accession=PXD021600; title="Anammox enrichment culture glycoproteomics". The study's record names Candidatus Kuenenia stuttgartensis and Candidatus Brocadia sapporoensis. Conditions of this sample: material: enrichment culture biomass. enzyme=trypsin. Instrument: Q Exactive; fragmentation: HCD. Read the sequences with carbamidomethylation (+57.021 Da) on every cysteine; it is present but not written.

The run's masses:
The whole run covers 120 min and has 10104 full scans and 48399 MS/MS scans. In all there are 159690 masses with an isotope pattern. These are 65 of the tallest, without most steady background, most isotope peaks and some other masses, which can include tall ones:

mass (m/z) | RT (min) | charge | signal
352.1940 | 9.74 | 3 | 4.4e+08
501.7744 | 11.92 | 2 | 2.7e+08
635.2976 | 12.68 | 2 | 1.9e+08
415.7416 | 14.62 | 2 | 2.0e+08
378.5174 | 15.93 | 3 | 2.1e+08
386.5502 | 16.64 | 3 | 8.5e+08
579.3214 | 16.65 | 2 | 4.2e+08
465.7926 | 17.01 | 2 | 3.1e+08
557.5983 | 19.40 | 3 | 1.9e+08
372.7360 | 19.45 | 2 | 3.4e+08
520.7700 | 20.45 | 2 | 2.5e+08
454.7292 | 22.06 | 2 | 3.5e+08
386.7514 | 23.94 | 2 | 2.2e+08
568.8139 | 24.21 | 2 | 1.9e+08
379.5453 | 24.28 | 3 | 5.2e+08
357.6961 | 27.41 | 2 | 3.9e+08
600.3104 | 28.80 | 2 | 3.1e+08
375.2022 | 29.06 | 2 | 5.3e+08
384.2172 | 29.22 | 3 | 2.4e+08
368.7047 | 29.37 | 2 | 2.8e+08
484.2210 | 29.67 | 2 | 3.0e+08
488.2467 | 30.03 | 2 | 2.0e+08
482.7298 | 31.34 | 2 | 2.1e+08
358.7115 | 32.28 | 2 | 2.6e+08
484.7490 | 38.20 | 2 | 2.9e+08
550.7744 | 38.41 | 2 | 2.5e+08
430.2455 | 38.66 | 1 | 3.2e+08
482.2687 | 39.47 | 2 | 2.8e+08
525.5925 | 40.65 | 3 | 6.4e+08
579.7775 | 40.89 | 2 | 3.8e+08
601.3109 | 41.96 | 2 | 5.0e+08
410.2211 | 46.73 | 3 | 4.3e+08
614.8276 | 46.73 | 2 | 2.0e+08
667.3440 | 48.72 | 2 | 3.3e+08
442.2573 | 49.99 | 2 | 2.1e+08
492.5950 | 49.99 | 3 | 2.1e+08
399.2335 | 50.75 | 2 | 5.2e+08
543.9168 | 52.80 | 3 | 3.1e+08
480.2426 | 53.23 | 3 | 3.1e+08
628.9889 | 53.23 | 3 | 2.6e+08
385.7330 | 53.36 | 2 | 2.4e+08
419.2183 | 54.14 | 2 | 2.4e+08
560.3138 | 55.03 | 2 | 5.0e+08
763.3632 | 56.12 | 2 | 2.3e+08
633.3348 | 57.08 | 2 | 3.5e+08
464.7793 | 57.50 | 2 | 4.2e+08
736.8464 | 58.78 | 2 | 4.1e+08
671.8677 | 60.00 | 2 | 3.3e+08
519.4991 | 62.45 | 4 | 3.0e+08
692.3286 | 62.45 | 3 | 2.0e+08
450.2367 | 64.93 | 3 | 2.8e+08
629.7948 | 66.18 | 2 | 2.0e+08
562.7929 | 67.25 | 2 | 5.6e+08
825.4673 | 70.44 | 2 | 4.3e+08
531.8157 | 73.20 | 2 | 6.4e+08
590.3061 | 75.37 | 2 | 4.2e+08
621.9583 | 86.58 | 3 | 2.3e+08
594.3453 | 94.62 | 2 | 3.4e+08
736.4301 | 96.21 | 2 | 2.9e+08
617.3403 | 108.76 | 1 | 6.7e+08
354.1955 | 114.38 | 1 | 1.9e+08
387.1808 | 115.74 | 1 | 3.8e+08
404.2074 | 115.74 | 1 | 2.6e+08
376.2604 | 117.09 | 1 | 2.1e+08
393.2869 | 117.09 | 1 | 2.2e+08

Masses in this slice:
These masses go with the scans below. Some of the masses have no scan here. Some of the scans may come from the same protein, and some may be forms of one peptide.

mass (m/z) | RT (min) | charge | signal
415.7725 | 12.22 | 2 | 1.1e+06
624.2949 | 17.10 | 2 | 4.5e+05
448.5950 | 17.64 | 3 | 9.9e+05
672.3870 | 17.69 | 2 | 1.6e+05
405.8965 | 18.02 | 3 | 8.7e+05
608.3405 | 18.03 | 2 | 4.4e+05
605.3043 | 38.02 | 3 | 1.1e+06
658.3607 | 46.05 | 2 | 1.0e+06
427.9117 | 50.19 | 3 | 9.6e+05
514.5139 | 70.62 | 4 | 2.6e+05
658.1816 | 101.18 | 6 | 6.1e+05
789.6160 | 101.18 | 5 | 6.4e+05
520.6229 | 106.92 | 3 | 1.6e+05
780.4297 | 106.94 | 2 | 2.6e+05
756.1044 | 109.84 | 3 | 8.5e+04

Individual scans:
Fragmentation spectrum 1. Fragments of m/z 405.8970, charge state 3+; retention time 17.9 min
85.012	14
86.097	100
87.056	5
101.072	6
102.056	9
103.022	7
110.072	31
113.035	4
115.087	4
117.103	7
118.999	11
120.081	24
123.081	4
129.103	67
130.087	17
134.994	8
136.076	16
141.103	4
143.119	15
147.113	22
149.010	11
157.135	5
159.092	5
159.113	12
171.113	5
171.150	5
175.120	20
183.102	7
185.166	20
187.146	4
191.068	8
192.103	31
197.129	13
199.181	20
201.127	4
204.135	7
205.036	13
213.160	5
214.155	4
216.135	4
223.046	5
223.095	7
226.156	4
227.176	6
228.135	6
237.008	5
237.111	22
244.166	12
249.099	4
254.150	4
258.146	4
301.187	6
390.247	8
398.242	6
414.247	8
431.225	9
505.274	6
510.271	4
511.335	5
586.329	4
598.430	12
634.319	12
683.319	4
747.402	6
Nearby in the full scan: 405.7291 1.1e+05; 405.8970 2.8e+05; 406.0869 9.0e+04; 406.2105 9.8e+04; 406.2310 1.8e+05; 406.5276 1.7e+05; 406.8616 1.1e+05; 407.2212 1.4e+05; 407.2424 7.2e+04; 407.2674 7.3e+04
Assigned peaks:
86.097: immonium L/I
101.072: immonium Q
102.056: immonium E
175.120: y1
228.135: b2
390.247: y3
505.274: y4
634.319: y5
747.402: y6
Candidates: {"VQQLIEDSKR": "very strong, 99%"}

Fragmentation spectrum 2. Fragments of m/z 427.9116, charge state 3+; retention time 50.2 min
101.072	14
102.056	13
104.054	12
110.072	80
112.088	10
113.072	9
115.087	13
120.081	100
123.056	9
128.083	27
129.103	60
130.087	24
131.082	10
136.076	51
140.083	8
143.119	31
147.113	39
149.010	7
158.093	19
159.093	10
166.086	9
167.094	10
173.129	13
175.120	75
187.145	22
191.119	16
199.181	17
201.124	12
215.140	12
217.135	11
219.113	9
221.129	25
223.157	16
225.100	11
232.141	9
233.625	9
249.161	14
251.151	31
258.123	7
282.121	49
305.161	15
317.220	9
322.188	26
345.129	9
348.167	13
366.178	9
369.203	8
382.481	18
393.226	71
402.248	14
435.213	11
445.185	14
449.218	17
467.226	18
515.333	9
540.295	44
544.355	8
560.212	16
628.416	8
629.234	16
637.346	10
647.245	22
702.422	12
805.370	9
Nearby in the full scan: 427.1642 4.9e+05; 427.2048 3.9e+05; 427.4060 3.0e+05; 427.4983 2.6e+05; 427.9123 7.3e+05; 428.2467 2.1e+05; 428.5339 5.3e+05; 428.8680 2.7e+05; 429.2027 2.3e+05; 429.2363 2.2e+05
Assigned peaks:
110.072: immonium H
129.103: y1-H2O
130.087: y1-NH3
147.113: y1
223.157: a2
251.151: b2
317.220: y3
348.167: b3-H2O
366.178: b3
449.218: b4-H2O
467.226: b4
702.422: y7
Candidates: {"HLDTLSANLGIK": "very strong, 99%"}

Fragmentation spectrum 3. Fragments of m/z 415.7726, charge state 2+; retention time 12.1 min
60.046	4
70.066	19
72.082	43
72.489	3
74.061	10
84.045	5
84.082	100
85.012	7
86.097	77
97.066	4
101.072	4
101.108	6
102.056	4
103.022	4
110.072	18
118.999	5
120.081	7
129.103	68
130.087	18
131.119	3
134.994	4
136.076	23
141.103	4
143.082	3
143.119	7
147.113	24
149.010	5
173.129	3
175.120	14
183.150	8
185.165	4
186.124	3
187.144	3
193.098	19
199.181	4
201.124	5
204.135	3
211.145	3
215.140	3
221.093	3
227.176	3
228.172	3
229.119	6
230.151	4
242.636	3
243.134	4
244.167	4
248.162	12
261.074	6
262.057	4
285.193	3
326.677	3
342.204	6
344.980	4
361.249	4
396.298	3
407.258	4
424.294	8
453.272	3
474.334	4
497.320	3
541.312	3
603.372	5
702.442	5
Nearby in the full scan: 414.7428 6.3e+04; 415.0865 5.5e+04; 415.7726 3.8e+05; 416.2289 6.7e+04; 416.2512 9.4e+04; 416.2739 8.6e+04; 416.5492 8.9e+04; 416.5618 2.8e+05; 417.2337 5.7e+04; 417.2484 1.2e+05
Assigned peaks:
72.082: immonium V
74.061: immonium T
84.045: immonium E-H2O
84.082: immonium K-NH3
86.097: immonium L/I
101.108: a1
102.056: immonium E
129.103: y1-H2O
130.087: y1-NH3
147.113: y1
211.145: b2-NH3
228.172: b2
230.151: y2-H2O
248.162: y2
342.204: int(VEL)
361.249: y3
407.258: p-NH3 2+
453.272: b4-NH3
474.334: y4
603.372: y5
702.442: y6
Candidates: {"KVELLTK": "very strong, 99%"}

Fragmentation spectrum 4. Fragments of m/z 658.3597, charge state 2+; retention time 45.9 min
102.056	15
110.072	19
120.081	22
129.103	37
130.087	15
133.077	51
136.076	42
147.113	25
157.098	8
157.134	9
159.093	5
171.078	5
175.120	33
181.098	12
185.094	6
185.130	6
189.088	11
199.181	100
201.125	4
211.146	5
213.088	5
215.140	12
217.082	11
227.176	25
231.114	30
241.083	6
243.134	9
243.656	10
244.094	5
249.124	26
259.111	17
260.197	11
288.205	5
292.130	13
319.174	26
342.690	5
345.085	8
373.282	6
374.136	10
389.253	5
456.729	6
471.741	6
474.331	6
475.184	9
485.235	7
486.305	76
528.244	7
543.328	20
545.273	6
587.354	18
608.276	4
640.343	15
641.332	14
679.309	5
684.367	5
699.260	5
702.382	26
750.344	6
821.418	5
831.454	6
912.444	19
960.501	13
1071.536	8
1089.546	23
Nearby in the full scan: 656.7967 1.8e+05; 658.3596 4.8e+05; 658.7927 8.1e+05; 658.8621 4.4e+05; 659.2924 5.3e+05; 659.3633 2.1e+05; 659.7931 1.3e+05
Assigned peaks:
102.056: immonium E
129.103: y1-H2O
130.087: y1-NH3
147.113: y1
199.181: a2
227.176: b2
260.197: y2
373.282: y3
474.331: y4
545.273: y9 2+
831.454: y7
960.501: y8
1071.536: y9-H2O
1089.546: y9
Candidates: {"IIEEENNTLLK": "very strong, 99%"}

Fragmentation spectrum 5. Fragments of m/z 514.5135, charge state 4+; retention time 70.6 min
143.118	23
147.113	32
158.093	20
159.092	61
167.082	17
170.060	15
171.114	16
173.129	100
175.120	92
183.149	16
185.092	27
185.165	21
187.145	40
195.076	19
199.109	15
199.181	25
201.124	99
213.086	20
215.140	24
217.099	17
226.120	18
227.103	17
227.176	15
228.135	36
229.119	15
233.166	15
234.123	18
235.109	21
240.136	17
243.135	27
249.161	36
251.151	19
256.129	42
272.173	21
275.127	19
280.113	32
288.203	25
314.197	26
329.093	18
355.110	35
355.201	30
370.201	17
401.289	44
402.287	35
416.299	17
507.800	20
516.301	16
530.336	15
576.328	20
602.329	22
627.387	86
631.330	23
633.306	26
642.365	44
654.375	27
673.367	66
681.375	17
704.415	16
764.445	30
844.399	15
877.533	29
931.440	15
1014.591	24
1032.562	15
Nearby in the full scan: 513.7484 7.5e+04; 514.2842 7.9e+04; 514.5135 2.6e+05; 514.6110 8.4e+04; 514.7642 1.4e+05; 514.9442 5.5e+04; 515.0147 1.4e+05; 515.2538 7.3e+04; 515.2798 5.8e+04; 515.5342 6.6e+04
Assigned peaks:
158.093: y1-NH3
175.120: y1
185.092: a2
195.076: b2-H2O
213.086: b2
288.203: y2
314.197: y5 2+
355.110: b3-H2O
401.289: y3
507.800: y8 2+
530.336: y4
576.328: y9 2+
627.387: y5
654.375: y11 2+
764.445: y6
877.533: y7
1014.591: y8
Candidates: {"(-17.03)-QTCFDLGVHHIHPELIR": "very strong, 99%"}

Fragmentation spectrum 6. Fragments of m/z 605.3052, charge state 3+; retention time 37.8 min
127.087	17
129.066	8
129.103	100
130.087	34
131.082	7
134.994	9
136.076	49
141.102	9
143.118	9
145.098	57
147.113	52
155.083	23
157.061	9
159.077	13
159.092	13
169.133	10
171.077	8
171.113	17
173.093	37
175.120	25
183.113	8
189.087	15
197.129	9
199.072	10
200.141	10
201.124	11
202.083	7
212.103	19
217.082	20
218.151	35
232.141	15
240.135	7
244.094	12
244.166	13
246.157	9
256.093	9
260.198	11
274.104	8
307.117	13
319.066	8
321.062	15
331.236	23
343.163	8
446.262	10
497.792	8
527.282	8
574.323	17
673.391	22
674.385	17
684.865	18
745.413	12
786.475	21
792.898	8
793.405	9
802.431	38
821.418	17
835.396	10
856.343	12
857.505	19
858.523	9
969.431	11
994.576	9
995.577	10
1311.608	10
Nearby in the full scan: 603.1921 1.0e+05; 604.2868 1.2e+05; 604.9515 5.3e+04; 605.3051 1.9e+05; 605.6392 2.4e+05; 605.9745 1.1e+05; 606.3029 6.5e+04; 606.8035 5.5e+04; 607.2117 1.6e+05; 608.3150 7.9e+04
Assigned peaks:
129.103: y1-H2O
130.087: y1-NH3
145.098: a2
147.113: y1
155.083: b2-H2O
173.093: b2
200.141: y2-H2O
201.124: y2-NH3
212.103: b3-H2O
218.151: y2
244.094: int(GAD)
256.093: int(GSE-H2O)
274.104: int(GSE)
331.236: y3
343.163: int(VGAD)
446.262: y4
497.792: y10 2+
574.323: y6
673.391: y7
684.865: y14 2+
786.475: y8
792.898: y16 2+
793.405: y16 2+ 13C
821.418: y17 2+
857.505: y9
994.576: y10
995.577: y10 13C
Candidates: {"ATGSESEGTHAIVGADLAK": "weak, 50%", "ATGSESEGTHALVGADLAK": "weak, 50%"}

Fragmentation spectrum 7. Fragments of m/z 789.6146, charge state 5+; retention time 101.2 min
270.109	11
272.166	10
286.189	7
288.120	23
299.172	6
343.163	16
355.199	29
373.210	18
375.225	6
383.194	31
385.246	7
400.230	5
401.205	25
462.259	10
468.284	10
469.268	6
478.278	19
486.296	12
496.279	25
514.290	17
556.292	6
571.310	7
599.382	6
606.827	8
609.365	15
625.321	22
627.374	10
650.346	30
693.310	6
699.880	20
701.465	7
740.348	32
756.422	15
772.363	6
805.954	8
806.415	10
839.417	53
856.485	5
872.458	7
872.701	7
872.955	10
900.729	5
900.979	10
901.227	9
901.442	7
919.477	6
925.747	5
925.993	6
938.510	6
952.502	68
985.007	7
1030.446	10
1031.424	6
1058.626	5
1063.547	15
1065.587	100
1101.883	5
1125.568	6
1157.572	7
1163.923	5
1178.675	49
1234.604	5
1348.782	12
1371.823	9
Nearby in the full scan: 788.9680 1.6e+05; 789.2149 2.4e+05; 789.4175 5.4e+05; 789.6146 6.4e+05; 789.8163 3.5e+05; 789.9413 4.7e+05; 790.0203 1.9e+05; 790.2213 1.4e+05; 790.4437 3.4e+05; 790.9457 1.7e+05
Assigned peaks:
343.163: b3
400.230: y4
469.268: y10-H2O 2+
478.278: y10 2+
571.310: y12 2+
606.827: y13 2+
650.346: y14 2+
699.880: y15 2+
756.422: y16 2+
805.954: y17 2+
856.485: y18 2+
1063.547: y31 3+
1157.572: b21-H2O 2+
Candidates: {"NEVINAIGGHHEERPVESVYTVLVSAADAISAGRPGAR as its M+2 isotope": "moderate, 80%", "NEVIN(+0.98)AIGGHHEERPVESVYTVLVSAADAISAGRPGAR as its M+1 isotope": "very weak, 10%"}

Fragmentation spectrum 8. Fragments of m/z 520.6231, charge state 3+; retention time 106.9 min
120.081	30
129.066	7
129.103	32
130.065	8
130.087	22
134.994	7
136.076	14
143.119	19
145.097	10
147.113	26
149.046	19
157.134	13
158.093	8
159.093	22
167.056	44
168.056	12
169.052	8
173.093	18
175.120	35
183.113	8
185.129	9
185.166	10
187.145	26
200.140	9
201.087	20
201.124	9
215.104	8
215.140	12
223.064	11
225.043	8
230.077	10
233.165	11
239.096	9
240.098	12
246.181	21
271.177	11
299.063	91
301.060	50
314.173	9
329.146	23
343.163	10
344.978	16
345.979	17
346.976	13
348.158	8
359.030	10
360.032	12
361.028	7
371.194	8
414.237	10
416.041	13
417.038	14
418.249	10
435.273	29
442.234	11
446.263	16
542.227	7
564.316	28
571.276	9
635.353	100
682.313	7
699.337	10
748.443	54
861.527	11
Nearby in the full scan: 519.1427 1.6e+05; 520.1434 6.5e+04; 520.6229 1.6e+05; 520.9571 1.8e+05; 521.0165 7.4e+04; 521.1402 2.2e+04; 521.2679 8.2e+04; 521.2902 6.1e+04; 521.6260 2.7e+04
Assigned peaks:
120.081: immonium F
158.093: y1-NH3
175.120: y1
215.104: b2
271.177: y2-NH3
314.173: int(LAE)
329.146: b3
343.163: int(DNL)
348.158: int(AEF)
371.194: int(LEQ)
414.237: a4
418.249: y3-NH3
435.273: y3
442.234: b4
564.316: y4
571.276: b5
635.353: y5
682.313: b6-NH3
699.337: b6
748.443: y6
861.527: y7
Candidates: {"VDNLEQILAEFIR": "very strong, 99%"}

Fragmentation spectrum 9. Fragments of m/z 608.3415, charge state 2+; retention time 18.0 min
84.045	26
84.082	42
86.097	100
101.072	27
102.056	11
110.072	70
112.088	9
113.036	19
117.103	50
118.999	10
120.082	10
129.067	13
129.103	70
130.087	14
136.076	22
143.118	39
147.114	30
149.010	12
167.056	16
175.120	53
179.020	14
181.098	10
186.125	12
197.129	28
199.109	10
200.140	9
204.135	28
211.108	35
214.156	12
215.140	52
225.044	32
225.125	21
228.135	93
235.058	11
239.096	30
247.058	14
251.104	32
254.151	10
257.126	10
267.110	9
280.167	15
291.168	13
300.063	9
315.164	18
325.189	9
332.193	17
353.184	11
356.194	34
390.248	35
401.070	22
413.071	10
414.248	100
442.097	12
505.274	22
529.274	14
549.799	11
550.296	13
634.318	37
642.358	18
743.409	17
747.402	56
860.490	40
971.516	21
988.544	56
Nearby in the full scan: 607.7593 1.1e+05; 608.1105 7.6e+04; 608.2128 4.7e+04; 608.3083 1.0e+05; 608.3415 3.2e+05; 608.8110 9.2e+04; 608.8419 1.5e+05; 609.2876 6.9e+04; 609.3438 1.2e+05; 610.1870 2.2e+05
Same neutral mass as scan 1, at another charge and at about the same time. The peaks in common include scan 1's b2, y1, y3, y4, y5 and y6.
Assigned peaks:
84.045: immonium E-H2O
84.082: immonium K-NH3
86.097: immonium L/I
101.072: immonium Q
102.056: immonium E
112.088: immonium R-NH3
175.120: y1
200.140: a2
211.108: b2-NH3
228.135: b2
356.194: b3
390.248: y3
505.274: y4
549.799: y9-H2O 2+
550.296: y9-NH3 2+
634.318: y5
747.402: y6
860.490: y7
971.516: y8-NH3
988.544: y8
Candidates: {"VQQLIEDSKR": "very strong, 99%"}

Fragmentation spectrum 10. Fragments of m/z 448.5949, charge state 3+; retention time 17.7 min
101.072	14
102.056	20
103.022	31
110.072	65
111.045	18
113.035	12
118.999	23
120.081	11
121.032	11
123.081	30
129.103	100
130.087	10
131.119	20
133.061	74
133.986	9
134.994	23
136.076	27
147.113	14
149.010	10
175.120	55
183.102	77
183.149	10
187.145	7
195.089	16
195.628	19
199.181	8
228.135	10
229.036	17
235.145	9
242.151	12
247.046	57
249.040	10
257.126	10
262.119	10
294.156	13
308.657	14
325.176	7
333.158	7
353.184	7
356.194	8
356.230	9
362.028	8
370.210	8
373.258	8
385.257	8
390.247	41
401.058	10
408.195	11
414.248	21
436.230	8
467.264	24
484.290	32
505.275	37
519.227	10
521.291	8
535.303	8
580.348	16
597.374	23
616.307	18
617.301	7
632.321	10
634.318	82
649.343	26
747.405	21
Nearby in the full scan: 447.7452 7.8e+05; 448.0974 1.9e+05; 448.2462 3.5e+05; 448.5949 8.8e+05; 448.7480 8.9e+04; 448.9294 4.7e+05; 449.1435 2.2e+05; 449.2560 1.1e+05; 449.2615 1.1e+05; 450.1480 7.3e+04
Against scan 1, the neutral mass is about 128.09 Da heavier. The peaks in common include that scan's y1, y3, y4, y5 and y6. Shifted by that mass: scan 1's b2 to 356.230 (b3 here).
Assigned peaks:
101.072: immonium Q
102.056: immonium E
175.120: y1
195.628: y3 2+
308.657: y5-H2O 2+
356.194: int(VQQ)
356.230: b3
370.210: int(QQL)
390.247: y3
467.264: b4-NH3
484.290: b4
505.275: y4
580.348: b5-NH3
597.374: b5
616.307: y5-H2O
634.318: y5
747.405: y6
Candidates: {"KVQQLIEDSKR": "very strong, 99%"}

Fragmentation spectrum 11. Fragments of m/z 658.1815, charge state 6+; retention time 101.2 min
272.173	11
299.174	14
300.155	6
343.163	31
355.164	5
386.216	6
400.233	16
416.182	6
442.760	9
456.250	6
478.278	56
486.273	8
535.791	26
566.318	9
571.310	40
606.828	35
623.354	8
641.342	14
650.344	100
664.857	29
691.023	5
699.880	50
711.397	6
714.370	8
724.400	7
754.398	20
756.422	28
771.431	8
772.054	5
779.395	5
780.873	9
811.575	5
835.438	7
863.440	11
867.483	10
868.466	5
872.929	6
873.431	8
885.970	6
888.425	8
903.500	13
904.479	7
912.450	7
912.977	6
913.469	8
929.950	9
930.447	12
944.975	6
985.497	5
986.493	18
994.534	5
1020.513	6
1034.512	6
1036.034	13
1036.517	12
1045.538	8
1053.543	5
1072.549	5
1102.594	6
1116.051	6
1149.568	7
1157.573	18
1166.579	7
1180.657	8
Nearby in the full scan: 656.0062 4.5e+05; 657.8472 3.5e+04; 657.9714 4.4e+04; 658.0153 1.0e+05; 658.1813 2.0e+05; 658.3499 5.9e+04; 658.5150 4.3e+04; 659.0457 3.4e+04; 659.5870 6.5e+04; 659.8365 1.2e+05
Assigned peaks:
299.174: int(INA)
300.155: int(DAI)
343.163: b3
386.216: y8 2+
400.233: y4
442.760: y9 2+
456.250: b4
478.278: y10 2+
535.791: y11 2+
571.310: y12 2+
606.828: y13 2+
641.342: y14-H2O 2+
650.344: y14 2+
699.880: y15 2+
756.422: y16 2+
771.431: y8
867.483: y9-NH3
1034.512: b19 2+
1053.543: y11-NH3
1116.051: b20 2+
1157.573: b21-H2O 2+
1166.579: b21 2+
Candidates: {"NEVINAIGGHHEERPVESVYTVLVSAADAISAGRPGAR as its M+2 isotope": "strong, 90%"}

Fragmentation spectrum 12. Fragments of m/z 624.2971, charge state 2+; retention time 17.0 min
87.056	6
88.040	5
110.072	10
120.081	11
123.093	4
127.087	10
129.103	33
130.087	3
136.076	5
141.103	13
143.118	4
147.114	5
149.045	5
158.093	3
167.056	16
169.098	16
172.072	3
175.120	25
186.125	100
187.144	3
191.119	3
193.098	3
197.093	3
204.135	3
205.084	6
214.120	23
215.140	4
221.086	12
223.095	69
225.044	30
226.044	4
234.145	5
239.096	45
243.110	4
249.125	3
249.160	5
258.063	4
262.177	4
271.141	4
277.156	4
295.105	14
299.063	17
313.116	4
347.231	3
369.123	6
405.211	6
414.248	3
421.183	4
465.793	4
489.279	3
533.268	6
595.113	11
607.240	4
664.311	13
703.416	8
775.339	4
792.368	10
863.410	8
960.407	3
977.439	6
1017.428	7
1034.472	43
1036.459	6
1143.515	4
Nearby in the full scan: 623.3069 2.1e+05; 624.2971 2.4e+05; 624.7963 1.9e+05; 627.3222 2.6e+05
Assigned peaks:
87.056: a1
158.093: y1-NH3
175.120: y1
186.125: a2
197.093: b2-NH3
214.120: b2
243.110: int(GNA)
271.141: b3
405.211: y3
533.268: y4
664.311: y5
775.339: y6-NH3
792.368: y6
863.410: y7
1034.472: y9
Candidates: {"NVGNAQMQTER": "very strong, 99%"}

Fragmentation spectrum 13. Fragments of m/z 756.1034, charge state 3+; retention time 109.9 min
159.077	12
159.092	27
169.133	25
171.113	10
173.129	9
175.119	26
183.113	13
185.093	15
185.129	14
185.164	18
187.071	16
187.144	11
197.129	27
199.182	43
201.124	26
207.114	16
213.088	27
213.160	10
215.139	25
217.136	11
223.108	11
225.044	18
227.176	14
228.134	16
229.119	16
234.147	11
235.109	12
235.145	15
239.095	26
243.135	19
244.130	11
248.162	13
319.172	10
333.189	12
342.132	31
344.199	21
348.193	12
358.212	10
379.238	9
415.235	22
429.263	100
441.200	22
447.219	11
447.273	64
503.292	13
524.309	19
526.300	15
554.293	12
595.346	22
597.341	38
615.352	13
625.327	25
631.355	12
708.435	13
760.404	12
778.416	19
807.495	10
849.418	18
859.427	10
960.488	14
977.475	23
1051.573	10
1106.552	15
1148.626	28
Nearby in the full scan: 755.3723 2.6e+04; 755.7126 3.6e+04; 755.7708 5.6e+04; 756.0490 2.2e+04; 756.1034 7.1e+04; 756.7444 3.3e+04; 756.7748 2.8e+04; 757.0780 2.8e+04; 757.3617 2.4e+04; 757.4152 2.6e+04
Assigned peaks:
199.182: a2
227.176: b2
248.162: y2
524.309: y4
595.346: y5
631.355: y11 2+
708.435: y6
807.495: y7
1051.573: y9
1148.626: y10
Candidates: {"IIPVFASLYLPDEVIAYLTK as its M+1 isotope": "strong, 90%"}

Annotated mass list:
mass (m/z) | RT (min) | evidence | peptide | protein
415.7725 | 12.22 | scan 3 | KVELLTK | rny
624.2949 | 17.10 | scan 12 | NVGNAQMQTER | DUF8196 domain-containing protein (A0A2C9CB47)
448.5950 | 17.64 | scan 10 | KVQQLIEDSKR | rny
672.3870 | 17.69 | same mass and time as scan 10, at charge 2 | KVQQLIEDSKR | rny
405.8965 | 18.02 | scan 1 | VQQLIEDSKR | rny
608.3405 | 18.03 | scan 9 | VQQLIEDSKR | rny
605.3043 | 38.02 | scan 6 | ATGSESEGTHAIVGADLAK (I or L uncertain) | rny
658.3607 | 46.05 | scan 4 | IIEEENNTLLK | rny
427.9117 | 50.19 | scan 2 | HLDTLSANLGIK | rny
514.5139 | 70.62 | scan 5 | (-17.03)-QTCFDLGVHHIHPELIR | rny
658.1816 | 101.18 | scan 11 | NEVINAIGGHHEERPVESVYTVLVSAADAISAGRPGAR as its M+2 isotope | rny
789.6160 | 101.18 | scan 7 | NEVINAIGGHHEERPVESVYTVLVSAADAISAGRPGAR as its M+2 isotope (uncertain) | rny
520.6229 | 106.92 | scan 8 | VDNLEQILAEFIR | DUF8196 domain-containing protein (A0A2C9CB47)
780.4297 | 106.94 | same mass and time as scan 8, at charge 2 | VDNLEQILAEFIR | DUF8196 domain-containing protein (A0A2C9CB47)
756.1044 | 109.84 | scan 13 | IIPVFASLYLPDEVIAYLTK as its M+1 isotope | DUF8196 domain-containing protein (A0A2C9CB47)

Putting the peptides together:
- Scans 1, 2, 3, 4, 5, 6, 7, 9, 10 and 11: 8 peptides of Ribonuclease Y (rny, Q1PVG9, Kuenenia stuttgartiensis). These scans cover residues 37-47, 99-105, 109-120, 134-144, 303-319, 371-389 and 395-432 of its 518 residues.
- Scans 8, 12 and 13: 3 peptides of DUF8196 domain-containing protein (KSMBR1_0395, A0A2C9CB47, Kuenenia stuttgartiensis). These scans cover residues 8-31 and 267-286 of its 314 residues.